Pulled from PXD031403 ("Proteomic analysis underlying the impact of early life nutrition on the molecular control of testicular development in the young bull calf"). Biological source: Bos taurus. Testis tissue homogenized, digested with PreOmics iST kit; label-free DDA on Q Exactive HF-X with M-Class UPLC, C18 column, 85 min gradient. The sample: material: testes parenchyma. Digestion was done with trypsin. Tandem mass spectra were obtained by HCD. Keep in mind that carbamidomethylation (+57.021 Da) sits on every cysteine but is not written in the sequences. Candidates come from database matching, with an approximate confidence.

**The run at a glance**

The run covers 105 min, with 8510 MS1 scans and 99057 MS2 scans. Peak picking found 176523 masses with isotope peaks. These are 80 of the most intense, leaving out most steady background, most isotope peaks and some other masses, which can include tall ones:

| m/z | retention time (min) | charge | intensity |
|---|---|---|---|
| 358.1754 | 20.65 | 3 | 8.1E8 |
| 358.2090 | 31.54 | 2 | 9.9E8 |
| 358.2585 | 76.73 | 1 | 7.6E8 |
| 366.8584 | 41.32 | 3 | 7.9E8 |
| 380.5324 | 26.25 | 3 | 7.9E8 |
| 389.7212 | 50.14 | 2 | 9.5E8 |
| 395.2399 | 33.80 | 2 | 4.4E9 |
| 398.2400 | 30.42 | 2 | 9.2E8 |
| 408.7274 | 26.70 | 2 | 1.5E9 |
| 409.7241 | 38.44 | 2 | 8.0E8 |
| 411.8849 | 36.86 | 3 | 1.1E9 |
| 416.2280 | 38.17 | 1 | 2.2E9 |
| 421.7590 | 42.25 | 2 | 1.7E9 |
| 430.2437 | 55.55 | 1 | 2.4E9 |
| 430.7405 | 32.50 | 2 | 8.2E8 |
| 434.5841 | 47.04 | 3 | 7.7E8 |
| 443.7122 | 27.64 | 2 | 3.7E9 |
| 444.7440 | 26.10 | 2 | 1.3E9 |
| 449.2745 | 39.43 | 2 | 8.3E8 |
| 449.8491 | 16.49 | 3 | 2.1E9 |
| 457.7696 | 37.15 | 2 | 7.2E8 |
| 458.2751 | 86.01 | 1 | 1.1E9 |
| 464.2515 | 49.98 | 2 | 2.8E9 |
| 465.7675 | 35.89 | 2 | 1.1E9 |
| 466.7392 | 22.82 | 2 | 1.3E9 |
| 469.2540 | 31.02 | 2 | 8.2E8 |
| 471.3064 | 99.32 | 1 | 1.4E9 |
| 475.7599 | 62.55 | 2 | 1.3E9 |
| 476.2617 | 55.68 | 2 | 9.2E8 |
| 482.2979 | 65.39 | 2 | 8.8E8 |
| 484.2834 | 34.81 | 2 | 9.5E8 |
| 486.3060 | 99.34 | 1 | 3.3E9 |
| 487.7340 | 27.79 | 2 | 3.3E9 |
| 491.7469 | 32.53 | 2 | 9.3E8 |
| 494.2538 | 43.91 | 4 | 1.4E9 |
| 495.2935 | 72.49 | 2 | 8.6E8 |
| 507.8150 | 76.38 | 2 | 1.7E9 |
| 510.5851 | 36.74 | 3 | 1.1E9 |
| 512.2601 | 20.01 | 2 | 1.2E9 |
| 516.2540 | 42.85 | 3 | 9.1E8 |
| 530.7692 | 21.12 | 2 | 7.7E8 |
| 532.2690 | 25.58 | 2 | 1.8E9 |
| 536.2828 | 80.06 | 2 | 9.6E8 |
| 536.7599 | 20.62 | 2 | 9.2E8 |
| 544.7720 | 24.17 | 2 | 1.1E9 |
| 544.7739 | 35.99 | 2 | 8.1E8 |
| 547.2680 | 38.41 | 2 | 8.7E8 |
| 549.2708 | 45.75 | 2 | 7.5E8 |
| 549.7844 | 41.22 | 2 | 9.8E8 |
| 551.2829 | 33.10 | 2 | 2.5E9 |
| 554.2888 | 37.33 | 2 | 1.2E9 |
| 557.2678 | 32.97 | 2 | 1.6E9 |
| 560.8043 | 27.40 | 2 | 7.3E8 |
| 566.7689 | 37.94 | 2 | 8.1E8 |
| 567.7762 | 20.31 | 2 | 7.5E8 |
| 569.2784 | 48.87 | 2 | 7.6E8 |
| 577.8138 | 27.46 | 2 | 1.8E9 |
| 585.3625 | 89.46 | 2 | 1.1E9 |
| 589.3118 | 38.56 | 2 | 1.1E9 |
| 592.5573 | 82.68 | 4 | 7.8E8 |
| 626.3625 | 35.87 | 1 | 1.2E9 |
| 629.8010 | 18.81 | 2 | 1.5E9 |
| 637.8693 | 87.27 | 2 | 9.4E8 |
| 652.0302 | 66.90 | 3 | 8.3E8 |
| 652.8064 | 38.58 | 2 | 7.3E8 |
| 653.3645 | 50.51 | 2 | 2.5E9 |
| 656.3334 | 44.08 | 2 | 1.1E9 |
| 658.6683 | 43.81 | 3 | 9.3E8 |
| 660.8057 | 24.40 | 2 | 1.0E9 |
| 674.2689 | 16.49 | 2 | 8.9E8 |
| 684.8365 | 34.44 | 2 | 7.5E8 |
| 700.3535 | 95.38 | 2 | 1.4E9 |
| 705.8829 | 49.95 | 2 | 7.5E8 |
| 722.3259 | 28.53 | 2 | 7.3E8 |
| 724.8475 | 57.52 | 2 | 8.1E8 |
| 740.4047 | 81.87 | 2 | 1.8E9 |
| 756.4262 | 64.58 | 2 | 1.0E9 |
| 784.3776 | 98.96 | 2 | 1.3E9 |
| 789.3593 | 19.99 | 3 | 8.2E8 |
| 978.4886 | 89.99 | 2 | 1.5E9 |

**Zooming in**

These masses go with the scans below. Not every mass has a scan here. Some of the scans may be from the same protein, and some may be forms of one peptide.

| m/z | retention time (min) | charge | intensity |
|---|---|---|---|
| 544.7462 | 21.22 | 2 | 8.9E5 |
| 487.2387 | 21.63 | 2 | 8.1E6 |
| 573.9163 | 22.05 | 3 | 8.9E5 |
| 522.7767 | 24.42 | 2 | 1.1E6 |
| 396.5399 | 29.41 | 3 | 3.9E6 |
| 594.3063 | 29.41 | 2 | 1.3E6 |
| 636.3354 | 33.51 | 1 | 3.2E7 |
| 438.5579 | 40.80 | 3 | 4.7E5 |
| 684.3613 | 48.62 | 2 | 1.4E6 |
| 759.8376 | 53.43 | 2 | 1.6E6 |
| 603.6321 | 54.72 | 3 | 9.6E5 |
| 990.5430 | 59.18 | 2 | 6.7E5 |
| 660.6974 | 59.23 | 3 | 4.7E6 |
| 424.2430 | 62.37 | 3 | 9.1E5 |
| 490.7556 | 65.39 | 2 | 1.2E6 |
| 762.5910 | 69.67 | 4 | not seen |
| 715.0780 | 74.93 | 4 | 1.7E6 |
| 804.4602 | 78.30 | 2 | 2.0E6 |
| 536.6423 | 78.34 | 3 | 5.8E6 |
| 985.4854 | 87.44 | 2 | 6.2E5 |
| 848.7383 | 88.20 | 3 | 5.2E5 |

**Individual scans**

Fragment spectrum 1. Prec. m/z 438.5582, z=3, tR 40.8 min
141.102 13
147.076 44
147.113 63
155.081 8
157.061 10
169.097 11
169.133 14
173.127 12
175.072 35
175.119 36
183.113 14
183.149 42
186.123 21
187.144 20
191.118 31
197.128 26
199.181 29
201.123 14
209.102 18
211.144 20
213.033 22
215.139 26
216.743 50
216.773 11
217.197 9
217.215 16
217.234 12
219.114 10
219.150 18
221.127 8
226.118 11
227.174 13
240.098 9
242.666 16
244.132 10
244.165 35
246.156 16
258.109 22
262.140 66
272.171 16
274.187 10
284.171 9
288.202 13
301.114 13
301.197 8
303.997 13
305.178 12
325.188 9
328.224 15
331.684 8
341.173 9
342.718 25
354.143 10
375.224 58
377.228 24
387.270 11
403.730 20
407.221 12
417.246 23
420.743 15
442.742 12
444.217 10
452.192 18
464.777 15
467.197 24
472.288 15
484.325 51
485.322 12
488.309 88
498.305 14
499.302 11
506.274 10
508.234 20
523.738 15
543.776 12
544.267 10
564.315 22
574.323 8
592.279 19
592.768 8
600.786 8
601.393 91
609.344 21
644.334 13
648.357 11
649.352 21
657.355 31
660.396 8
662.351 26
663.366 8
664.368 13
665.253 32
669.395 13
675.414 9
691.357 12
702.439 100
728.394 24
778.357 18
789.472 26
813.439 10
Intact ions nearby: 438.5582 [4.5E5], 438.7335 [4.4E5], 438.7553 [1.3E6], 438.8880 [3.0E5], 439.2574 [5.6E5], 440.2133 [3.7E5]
Candidate: LNSDAGFHSLPR - strong, 90%
Peak labels: 175.12 y1, 272.17 y2, 305.18 y5^2, 407.22 y7^2, 442.74 y8^2, 472.29 y4, 543.78 y10^2, 592.28 y11-NH3^2, 600.79 y11^2, 609.34 y5, 813.44 y7
Another precursor seems to contribute: SSTLLIDK (2+, m/z 438.76): 147.11 y1, 175.07 b2, 262.14 y2, 375.22 y3, 488.31 y4, 601.39 y5, 702.44 y6, 789.47 y7

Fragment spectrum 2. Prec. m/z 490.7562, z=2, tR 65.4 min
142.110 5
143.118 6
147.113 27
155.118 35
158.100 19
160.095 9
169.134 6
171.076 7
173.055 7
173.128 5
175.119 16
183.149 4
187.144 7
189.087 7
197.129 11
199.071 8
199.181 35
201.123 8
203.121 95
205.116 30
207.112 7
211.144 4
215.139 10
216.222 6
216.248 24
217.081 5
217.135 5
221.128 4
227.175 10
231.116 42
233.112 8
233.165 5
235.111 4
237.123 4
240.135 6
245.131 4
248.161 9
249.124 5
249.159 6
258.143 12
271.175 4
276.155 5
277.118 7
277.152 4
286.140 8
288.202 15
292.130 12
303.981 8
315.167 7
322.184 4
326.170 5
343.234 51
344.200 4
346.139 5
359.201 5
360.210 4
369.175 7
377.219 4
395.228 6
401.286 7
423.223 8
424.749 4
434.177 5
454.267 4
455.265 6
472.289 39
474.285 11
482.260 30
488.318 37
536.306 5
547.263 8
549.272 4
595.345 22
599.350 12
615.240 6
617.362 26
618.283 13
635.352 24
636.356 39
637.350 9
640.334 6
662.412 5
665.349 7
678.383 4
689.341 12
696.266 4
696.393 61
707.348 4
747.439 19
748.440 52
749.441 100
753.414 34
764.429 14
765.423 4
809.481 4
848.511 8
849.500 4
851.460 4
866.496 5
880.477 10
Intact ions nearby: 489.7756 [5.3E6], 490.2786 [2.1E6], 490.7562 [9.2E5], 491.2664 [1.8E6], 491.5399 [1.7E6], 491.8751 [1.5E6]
Candidate: ESFESILR - strong, 90%
Peak labels: 175.12 y1, 189.09 a2, 199.07 b2-H2O, 217.08 b2, 271.18 y2-NH3, 288.20 y2, 346.14 b3-H2O, 401.29 y3, 488.32 y4, 599.35 y5-H2O, 617.36 y5, 764.43 y6, 851.46 y7
Another precursor seems to contribute: DGLTISFTK (2+, m/z 491.27): 147.11 y1, 173.06 b2, 248.16 y2, 286.14 b3, 395.23 y3, 482.26 y4, 595.35 y5, 696.39 y6, 866.50 y8

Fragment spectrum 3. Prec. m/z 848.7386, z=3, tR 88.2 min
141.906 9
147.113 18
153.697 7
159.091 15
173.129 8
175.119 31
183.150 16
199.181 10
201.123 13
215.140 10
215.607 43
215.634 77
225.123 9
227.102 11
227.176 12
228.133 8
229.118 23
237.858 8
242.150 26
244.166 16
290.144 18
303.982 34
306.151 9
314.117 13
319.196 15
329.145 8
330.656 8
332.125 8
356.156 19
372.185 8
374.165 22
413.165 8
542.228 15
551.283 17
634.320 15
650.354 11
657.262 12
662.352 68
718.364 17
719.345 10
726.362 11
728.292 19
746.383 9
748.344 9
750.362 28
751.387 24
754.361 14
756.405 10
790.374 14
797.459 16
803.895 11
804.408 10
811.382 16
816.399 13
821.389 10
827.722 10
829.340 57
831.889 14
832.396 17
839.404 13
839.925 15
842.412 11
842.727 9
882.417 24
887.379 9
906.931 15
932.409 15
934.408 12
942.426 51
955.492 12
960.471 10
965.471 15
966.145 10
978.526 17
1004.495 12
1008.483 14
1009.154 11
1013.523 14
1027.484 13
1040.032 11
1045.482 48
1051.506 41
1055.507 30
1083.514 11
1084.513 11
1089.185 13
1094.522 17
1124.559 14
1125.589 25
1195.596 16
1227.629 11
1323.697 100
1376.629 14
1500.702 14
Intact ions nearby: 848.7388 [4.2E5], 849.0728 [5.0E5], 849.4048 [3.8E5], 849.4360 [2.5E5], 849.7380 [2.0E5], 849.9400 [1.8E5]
Candidate: LPEADDIQYPSM(+15.99)LLLTADHDDR - very strong, 99%
Peak labels: 175.12 y1, 183.15 a2, 290.14 y2, 314.12 internal PSM(+15.99)-H2O, 332.13 internal PSM(+15.99), 413.17 internal PEAD, 542.23 y4, 657.26 y5, 718.36 y13-CH4SO^2, 726.36 a7, 728.29 y6, 750.36 y13^2, 754.36 b7, 829.34 y7, 831.89 y14^2, 832.40 y14^2 M+1, 842.73 prec-H2O^3, 882.42 b8, 942.43 y8, 1027.48 b9-H2O, 1045.48 b9, 1055.51 y9

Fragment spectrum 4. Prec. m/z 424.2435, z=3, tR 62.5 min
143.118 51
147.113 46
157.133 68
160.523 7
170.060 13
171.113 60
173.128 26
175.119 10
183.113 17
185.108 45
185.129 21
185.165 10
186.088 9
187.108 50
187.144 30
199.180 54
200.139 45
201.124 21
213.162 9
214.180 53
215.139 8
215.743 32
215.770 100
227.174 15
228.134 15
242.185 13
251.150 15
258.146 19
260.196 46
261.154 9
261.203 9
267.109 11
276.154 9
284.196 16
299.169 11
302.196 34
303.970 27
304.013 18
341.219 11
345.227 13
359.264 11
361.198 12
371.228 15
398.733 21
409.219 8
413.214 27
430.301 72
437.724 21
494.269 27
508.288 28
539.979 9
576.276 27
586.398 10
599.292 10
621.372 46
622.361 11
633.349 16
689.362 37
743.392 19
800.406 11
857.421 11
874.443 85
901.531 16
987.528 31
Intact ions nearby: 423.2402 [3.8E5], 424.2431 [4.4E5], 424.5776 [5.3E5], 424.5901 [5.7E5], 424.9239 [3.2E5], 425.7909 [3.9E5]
Candidate: VAILGQLYHEK - very strong, 99%
Peak labels: 143.12 a2, 147.11 y1, 171.11 b2, 258.15 y2-H2O, 276.15 y2, 284.20 b3, 299.17 internal LGQ, 409.22 y6^2, 413.21 y3, 437.72 y7^2, 494.27 y8^2, 576.28 y4, 689.36 y5, 857.42 y7-NH3, 874.44 y7, 987.53 y8

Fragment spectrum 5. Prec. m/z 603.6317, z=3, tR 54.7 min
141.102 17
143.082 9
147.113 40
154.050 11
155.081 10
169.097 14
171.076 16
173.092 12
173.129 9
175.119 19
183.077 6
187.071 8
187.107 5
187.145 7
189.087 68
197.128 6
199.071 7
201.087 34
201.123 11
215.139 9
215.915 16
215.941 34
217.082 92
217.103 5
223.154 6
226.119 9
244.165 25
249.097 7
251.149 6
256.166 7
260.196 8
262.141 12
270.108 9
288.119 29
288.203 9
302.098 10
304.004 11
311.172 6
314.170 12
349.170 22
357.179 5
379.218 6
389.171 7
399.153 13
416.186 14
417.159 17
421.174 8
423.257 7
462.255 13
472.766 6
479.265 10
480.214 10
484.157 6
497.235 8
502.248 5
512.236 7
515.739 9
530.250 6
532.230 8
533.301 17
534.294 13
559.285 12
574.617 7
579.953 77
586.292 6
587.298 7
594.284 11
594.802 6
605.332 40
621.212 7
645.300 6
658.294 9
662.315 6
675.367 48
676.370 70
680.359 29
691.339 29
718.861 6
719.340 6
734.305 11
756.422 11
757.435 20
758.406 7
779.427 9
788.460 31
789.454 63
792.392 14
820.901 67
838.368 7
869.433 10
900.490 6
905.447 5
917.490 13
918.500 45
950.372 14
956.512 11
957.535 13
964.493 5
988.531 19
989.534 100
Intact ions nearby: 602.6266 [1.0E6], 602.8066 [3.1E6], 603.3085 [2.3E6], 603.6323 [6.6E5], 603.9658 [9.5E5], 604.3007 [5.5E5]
Candidate: APGFEREDQVGAEYLK - very strong, 99%
Peak labels: 141.10 a2, 147.11 y1, 169.10 b2, 226.12 b3, 260.20 y2, 423.26 y3, 515.74 b9^2, 534.29 y4-H2O, 579.95 y15^3, 605.33 y5-H2O, 680.36 y6, 718.86 y12^2, 779.43 y7, 792.39 y13^2, 820.90 y14^2, 869.43 y15^2
Another precursor seems to contribute: SEAELAAALSDK (2+, m/z 602.81): 217.08 b2, 262.14 y2, 288.12 b3, 349.17 y3, 417.16 b4, 462.26 y4, 530.25 b5, 675.37 y7, 917.49 y9, 988.53 y10

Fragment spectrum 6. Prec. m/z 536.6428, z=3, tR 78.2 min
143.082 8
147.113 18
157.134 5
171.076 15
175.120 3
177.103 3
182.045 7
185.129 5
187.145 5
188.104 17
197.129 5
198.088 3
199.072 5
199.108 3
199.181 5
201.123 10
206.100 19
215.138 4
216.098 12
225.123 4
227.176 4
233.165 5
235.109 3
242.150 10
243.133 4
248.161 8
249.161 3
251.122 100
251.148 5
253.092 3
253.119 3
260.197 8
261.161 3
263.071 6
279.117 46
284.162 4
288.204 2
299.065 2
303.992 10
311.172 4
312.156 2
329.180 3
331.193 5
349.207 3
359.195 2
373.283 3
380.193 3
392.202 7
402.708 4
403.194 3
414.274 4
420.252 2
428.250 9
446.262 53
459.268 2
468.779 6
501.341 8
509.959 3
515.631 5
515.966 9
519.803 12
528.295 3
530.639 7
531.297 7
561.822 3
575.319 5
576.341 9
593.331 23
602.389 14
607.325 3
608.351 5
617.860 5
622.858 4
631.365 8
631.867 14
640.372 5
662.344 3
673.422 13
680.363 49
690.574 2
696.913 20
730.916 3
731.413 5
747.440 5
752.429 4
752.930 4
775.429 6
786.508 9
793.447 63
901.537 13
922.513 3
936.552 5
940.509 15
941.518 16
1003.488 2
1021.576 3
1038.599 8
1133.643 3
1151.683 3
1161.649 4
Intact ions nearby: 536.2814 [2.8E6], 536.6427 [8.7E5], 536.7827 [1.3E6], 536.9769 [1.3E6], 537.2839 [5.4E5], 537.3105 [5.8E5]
Candidate: NTLQLHDLATGALLK - very strong, 99%
Peak labels: 147.11 y1, 187.15 y3^2, 188.10 a2, 198.09 b2-H2O, 199.07 b2-NH3, 216.10 b2, 242.15 internal GAL, 260.20 y2, 311.17 b3-H2O, 312.16 b3-NH3, 329.18 b3, 373.28 y3, 402.71 b7-H2O^2, 403.19 b7-NH3^2, 501.34 y5, 519.80 y10^2, 530.64 prec-H2O^3, 576.34 y11^2, 602.39 y6, 631.37 y12-H2O^2, 631.87 y12-NH3^2, 640.37 y12^2, 673.42 y7, 696.91 y13^2, 731.41 b14^2, 747.44 y14^2, 786.51 y8, 901.54 y9, 1021.58 y10-NH3, 1038.60 y10, 1151.68 y11
Another precursor seems to contribute: MFLSFPTTK (2+, m/z 536.28): 248.16 y2, 279.12 b2, 349.21 y3, 392.20 b3, 446.26 y4, 593.33 y5, 680.36 y6, 793.45 y7, 940.51 y8

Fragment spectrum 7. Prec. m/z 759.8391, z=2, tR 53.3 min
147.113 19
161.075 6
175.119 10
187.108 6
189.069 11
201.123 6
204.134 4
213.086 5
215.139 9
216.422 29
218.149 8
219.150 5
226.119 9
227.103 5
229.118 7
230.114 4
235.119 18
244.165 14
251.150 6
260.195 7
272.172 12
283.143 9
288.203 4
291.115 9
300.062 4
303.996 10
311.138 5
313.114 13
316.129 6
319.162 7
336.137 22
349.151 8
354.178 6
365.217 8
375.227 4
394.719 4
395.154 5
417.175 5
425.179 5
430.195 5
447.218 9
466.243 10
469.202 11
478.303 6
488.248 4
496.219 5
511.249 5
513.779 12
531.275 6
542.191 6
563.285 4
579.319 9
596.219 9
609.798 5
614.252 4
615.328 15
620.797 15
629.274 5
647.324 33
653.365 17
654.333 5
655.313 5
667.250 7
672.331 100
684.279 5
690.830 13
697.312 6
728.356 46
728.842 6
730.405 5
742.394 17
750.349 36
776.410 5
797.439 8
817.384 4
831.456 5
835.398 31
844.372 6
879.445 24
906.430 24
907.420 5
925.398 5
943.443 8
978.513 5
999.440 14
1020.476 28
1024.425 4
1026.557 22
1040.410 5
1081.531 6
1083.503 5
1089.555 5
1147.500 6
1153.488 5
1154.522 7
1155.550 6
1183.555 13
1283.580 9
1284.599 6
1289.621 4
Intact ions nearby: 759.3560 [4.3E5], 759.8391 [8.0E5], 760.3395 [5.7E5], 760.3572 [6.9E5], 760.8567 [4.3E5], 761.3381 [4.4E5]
Candidate: GMFYNAYPQQDGK - very strong, 99%
Peak labels: 147.11 y1, 161.08 a2, 187.11 y2-NH3, 189.07 b2, 204.13 y2, 319.16 y3, 336.14 b3, 349.15 internal YNA, 354.18 internal PQQ, 425.18 internal FYN, 430.20 y4-NH3, 447.22 y4, 469.20 internal PQQD, 496.22 internal FYNA, 596.22 b5-NH3, 667.25 b6-NH3, 672.33 y6, 684.28 b6, 817.38 y7-H2O, 835.40 y7, 906.43 y8, 1020.48 y9

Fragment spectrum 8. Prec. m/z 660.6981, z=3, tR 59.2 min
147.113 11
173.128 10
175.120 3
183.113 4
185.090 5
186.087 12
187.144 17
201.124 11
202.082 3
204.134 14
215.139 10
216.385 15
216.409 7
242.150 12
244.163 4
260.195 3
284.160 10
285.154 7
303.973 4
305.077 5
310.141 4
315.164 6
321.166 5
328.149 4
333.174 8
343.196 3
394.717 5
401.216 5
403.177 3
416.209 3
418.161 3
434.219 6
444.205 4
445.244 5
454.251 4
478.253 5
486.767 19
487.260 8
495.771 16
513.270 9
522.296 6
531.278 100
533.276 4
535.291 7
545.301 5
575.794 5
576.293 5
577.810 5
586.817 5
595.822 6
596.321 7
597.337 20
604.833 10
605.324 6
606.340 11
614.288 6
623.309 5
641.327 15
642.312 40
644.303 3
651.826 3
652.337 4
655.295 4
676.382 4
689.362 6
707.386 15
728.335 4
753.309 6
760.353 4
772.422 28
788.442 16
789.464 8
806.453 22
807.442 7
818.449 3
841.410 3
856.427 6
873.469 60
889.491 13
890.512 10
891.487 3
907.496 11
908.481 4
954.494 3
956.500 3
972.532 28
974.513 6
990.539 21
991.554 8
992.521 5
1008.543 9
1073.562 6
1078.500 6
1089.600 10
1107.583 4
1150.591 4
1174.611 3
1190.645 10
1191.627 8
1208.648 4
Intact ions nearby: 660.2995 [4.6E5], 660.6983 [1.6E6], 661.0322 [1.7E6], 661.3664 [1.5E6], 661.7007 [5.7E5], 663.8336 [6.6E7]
Candidate: ANVIHATVTTVTLQPTEGK - very strong, 99%
Peak labels: 147.11 y1, 173.13 internal TV-CO, 183.11 internal TV-H2O, 186.09 b2, 187.14 internal TL-CO, 201.12 internal TV, 204.13 y2, 215.14 internal TL, 242.15 internal LQ, 285.15 b3, 310.14 internal PTE-H2O, 315.16 y3-H2O, 321.17 y6-H2O^2, 328.15 internal PTE, 333.17 y3, 343.20 internal TLQ, 394.72 b8-H2O^2, 416.21 y4-H2O, 434.22 y4, 445.24 b9-H2O^2, 454.25 b9^2, 478.25 y9-NH3^2, 486.77 y9^2, 495.77 b10-H2O^2, 513.27 y5-H2O, 531.28 y5, 535.29 b5, 545.30 b11-H2O^2, 595.82 b12-H2O^2, 596.32 b12-NH3^2, 604.83 b12^2, 606.34 b6, 641.33 y6-H2O, 642.31 y6-NH3, 689.36 b7-H2O, 707.39 b7, 772.42 y7, 788.44 b8-H2O, 806.45 b8, 856.43 y8-NH3, 873.47 y8, 889.49 b9-H2O, 907.50 b9, 908.48 b18-H2O^2, 972.53 y9, 990.54 b10-H2O, 1008.54 b10, 1089.60 b11-H2O, 1174.61 y11, 1190.65 b12-H2O, 1191.63 b12-NH3, 1208.65 b12

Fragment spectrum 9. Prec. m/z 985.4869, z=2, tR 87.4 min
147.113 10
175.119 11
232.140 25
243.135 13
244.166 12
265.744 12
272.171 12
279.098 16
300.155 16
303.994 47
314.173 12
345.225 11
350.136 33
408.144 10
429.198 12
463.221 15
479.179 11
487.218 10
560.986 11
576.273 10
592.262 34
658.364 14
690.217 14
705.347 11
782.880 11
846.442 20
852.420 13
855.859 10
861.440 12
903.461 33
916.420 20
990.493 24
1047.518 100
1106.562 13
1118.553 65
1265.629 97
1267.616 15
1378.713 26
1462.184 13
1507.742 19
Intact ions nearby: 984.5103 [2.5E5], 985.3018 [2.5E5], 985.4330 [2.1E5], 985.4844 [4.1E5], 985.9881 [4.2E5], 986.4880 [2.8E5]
Candidate: YDALEIFAGSGTSGQQLGR - very strong, 99%
Peak labels: 175.12 y1, 232.14 y2, 243.14 internal LE, 279.10 b2, 300.16 internal DAL, 314.17 internal ALE, 345.23 y3, 350.14 b3, 429.20 internal DALE, 463.22 b4, 592.26 b5, 658.36 y6, 705.35 b6, 846.44 y8, 852.42 b7, 903.46 y9, 990.49 y10, 1047.52 y11, 1118.55 y12, 1265.63 y13, 1378.71 y14, 1507.74 y15

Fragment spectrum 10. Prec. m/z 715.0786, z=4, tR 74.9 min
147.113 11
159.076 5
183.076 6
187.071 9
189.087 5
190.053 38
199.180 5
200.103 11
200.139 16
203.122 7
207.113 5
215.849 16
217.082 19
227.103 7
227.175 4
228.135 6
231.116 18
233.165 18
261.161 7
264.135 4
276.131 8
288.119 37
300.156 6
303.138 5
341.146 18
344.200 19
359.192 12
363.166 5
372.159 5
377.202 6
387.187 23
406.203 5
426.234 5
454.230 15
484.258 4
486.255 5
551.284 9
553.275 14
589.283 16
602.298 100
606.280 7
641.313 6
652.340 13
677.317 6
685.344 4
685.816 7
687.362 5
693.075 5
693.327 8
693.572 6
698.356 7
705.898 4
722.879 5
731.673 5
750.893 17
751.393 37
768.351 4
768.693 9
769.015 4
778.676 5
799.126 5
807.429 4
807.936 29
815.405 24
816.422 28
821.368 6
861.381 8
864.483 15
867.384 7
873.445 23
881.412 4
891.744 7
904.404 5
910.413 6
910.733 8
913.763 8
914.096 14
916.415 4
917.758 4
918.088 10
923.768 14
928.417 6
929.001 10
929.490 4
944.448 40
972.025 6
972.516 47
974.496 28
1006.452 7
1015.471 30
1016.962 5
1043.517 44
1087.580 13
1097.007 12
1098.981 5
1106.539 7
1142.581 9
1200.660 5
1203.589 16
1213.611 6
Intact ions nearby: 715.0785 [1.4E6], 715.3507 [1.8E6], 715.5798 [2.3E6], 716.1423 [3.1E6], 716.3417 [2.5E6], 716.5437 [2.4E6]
Candidate: (+42.01)-M(+15.99)LSFQYPDVYRDETAVQDYHGHK - strong, 90%
Peak labels: 147.11 y1, 190.05 b1, 231.12 y4-NH3^2, 303.14 b2, 372.16 b3-H2O, 641.31 y5, 677.32 y17^3, 731.67 y18^3, 904.40 b22^3, 1015.47 y17^2, 1097.01 y18^2
Another precursor seems to contribute: SEAVVEYVFSGSR (2+, m/z 715.35): 217.08 b2, 288.12 b3, 387.19 b4, 406.20 y4, 486.26 b5, 553.28 y5, 652.34 y6, 815.41 y7, 944.45 y8, 1043.52 y9, 1142.58 y10

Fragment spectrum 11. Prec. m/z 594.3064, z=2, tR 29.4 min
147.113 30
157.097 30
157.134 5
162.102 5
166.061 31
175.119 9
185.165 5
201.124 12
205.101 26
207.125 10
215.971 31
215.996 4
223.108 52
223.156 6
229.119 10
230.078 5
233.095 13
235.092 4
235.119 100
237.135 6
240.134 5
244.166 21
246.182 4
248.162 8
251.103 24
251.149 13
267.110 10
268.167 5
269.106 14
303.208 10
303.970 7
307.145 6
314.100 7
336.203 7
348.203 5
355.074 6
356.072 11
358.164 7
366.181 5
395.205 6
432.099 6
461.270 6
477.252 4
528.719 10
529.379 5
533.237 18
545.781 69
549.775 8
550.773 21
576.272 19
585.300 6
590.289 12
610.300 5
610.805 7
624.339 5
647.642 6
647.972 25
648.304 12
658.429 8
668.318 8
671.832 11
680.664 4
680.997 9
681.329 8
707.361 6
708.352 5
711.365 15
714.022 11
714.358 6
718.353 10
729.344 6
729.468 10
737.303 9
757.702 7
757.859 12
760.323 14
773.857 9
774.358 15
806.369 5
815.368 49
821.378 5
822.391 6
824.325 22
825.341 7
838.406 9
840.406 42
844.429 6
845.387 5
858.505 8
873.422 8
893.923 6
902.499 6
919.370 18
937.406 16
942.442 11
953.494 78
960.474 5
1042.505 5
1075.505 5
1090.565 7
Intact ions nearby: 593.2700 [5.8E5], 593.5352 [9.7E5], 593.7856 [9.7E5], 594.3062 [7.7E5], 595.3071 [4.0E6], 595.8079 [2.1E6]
Candidate: PHLESYSAGVK - very strong, 99%
Peak labels: 147.11 y1, 207.13 a2, 235.12 b2, 246.18 y2, 303.21 y3, 348.20 b3, 461.27 y5, 477.25 b4, 545.78 y10^2, 585.30 prec-H2O^2, 624.34 y6, 711.37 y7, 822.39 y8-H2O, 840.41 y8, 942.44 b9, 953.49 y9, 1090.57 y10

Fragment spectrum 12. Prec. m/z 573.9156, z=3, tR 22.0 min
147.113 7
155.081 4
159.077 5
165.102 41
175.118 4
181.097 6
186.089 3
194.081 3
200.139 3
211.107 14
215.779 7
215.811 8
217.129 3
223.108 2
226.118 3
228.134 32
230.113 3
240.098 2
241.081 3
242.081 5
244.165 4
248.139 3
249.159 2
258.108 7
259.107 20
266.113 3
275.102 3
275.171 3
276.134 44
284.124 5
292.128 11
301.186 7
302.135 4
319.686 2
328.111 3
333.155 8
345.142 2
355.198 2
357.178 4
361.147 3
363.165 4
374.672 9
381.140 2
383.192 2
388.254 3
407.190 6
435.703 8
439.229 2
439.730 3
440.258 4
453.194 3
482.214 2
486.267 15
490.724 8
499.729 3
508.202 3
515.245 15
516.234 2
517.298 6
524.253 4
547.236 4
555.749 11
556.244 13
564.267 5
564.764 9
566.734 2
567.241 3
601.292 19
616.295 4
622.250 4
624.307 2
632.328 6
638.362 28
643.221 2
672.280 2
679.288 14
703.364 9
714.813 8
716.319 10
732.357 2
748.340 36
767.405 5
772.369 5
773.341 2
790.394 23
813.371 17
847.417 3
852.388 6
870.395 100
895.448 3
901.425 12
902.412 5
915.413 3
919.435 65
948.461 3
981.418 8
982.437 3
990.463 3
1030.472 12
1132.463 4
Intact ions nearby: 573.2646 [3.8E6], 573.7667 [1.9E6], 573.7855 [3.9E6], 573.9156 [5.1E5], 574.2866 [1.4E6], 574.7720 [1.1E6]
Candidate: YQAPQGCSGVHECAR - strong, 90%
Peak labels: 175.12 y1, 275.10 b2-NH3, 292.13 b2, 363.17 b3, 453.19 y12^3, 566.73 y10^2, 567.24 y10^2 M+1, 622.25 y11-NH3^2, 672.28 y5, 679.29 y12^2, 714.81 y13^2, 915.41 y8, 1132.46 y10

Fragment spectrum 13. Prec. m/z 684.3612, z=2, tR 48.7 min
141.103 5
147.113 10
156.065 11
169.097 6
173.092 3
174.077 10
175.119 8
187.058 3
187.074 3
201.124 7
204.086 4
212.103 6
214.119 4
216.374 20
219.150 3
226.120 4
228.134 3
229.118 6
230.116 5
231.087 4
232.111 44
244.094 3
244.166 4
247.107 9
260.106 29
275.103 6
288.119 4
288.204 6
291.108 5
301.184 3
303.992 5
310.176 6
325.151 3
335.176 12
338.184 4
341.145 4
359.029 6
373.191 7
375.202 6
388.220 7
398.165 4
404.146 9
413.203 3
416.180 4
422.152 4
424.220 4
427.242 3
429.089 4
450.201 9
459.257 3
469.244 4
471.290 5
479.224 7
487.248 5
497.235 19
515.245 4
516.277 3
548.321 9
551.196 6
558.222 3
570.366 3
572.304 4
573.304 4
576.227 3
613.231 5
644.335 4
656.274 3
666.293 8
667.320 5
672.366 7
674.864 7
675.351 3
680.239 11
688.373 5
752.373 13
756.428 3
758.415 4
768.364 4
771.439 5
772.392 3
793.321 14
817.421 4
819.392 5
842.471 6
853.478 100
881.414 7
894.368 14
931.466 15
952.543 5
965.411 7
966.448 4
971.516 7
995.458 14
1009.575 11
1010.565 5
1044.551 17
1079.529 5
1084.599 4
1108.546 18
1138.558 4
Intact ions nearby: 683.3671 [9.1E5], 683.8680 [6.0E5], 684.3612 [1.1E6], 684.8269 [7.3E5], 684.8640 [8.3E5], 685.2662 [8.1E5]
Candidate: GATEGVPGEVGLGPK - very strong, 99%
Peak labels: 147.11 y1, 212.10 b3-H2O, 228.13 internal GLG, 230.12 b3, 244.17 y2, 288.12 internal TEG, 301.18 y3, 341.15 b4-H2O, 398.17 b5-H2O, 416.18 b5, 427.24 y9^2, 471.29 y5, 487.25 a6, 497.24 b6-H2O, 515.25 b6, 570.37 y6, 675.35 prec-H2O^2, 756.43 y8, 853.48 y9, 952.54 y10, 1009.58 y11

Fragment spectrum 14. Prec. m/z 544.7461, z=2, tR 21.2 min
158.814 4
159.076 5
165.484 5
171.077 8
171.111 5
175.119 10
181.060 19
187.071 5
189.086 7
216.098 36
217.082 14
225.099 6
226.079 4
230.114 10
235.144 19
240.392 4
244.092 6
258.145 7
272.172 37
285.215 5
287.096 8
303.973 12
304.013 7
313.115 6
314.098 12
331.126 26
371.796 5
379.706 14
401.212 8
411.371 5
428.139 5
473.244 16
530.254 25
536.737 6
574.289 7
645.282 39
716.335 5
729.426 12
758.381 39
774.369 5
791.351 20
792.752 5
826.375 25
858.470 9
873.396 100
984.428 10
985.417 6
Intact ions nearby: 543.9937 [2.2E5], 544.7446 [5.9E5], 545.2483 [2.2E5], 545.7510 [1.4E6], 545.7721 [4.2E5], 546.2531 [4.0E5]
Candidate: SQDLDEEPR - very strong, 99%
Peak labels: 175.12 y1, 216.10 b2, 244.09 internal QD, 272.17 y2, 313.12 b3-H2O, 314.10 b3-NH3, 331.13 b3, 401.21 y3, 530.25 y4, 645.28 y5, 758.38 y6, 873.40 y7, 984.43 y8-NH3

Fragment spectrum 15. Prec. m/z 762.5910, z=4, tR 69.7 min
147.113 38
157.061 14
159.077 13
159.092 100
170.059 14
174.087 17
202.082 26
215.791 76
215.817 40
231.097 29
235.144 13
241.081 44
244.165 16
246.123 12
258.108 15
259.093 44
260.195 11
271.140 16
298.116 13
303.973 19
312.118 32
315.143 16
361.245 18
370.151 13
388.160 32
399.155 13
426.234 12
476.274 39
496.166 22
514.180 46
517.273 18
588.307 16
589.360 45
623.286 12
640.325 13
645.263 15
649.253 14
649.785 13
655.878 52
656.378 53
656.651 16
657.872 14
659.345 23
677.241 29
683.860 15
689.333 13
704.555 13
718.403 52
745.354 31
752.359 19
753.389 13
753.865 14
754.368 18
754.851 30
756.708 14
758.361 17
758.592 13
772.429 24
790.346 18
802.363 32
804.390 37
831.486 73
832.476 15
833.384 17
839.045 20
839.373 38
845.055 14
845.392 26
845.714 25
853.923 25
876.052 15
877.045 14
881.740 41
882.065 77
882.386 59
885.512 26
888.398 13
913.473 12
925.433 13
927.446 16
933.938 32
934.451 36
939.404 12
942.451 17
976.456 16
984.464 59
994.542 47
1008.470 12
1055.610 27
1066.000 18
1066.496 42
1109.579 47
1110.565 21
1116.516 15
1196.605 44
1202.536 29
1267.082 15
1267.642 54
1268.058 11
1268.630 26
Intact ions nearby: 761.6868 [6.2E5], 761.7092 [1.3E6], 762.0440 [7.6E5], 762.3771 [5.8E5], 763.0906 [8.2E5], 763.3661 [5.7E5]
Candidate: no confident match
A peptide near this m/z would explain some peaks: EEASDYLELDTIK (2+, m/z 763.37): 147.11 y1, 259.09 b2, 260.20 y2, 361.25 y3, 476.27 y4, 718.40 y6, 831.49 y7, 994.54 y8, 1109.58 y9, 1196.61 y10, 1267.64 y11

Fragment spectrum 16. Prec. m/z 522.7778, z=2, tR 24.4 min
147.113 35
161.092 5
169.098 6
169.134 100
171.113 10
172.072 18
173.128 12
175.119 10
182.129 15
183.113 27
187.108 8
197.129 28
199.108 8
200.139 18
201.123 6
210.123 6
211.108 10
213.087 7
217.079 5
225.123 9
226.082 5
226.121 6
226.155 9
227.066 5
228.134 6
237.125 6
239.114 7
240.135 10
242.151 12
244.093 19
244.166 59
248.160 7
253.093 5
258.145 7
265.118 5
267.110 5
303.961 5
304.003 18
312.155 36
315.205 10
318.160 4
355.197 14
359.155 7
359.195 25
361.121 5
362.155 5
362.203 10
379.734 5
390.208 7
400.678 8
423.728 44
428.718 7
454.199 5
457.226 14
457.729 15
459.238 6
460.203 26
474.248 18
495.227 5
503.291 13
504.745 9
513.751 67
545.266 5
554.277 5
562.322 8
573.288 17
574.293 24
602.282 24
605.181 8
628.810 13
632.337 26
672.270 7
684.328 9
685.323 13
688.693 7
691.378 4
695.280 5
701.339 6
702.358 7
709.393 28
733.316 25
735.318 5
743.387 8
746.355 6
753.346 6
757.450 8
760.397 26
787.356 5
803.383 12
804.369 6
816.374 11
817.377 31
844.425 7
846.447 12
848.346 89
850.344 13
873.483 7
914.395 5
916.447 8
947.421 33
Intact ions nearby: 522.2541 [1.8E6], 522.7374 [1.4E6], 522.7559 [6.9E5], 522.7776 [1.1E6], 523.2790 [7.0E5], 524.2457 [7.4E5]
Candidate: GNIQEIQSR - strong, 90%
Peak labels: 172.07 b2, 175.12 y1, 390.21 y3, 503.29 y4, 632.34 y5, 760.40 y6, 873.48 y7
Another precursor seems to contribute: PTHFTVNTK (2+, m/z 522.78): 147.11 y1, 199.11 b2, 248.16 y2, 362.20 y3, 562.32 y5, 709.39 y6, 846.45 y7

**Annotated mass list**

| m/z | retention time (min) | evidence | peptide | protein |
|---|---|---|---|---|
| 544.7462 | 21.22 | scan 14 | SQDLDEEPR | BRD8 |
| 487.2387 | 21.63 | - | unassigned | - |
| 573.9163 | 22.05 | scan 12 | YQAPQGCSGVHECAR | PBXIP1 |
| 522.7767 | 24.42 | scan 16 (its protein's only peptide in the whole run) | GNIQEIQSR | GFM2 (rests on one peptide) |
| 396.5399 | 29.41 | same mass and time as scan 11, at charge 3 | PHLESYSAGVK | P3H2 |
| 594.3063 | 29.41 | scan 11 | PHLESYSAGVK | P3H2 |
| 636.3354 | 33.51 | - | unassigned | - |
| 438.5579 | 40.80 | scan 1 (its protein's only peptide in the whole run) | LNSDAGFHSLPR | NHSL1 (rests on one peptide) |
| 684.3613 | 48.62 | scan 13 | GATEGVPGEVGLGPK | PCOLCE |
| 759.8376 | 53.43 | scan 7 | GMFYNAYPQQDGK | PREP |
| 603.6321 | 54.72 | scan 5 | APGFEREDQVGAEYLK | UNK |
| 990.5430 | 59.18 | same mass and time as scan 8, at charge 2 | ANVIHATVTTVTLQPTEGK | PCYOX1L |
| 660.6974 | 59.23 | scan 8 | ANVIHATVTTVTLQPTEGK | PCYOX1L |
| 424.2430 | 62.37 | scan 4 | VAILGQLYHEK | CCDC97 |
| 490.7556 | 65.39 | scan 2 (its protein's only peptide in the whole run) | ESFESILR | DHX32 (rests on one peptide) |
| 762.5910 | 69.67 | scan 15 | unassigned | - |
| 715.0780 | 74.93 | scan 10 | (+42.01)-M(+15.99)LSFQYPDVYRDETAVQDYHGHK | PREP |
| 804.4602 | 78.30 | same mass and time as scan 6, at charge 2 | NTLQLHDLATGALLK | a variant or close relative of PREP |
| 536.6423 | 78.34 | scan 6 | NTLQLHDLATGALLK | a variant or close relative of PREP |
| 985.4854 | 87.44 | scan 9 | YDALEIFAGSGTSGQQLGR | PCOLCE |
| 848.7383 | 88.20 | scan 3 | LPEADDIQYPSM(+15.99)LLLTADHDDR | PREP |

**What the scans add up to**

- Scans 3, 6, 7 and 10: 4 peptides of Prolyl endopeptidase (PREP, Q9XTA2) or of its close relatives.
- Scans 9 and 13: 2 peptides of Procollagen C-endopeptidase enhancer (PCOLCE, A0AAA9S0R0). These scans cover residues 93-111 and 302-316 of its 476 residues.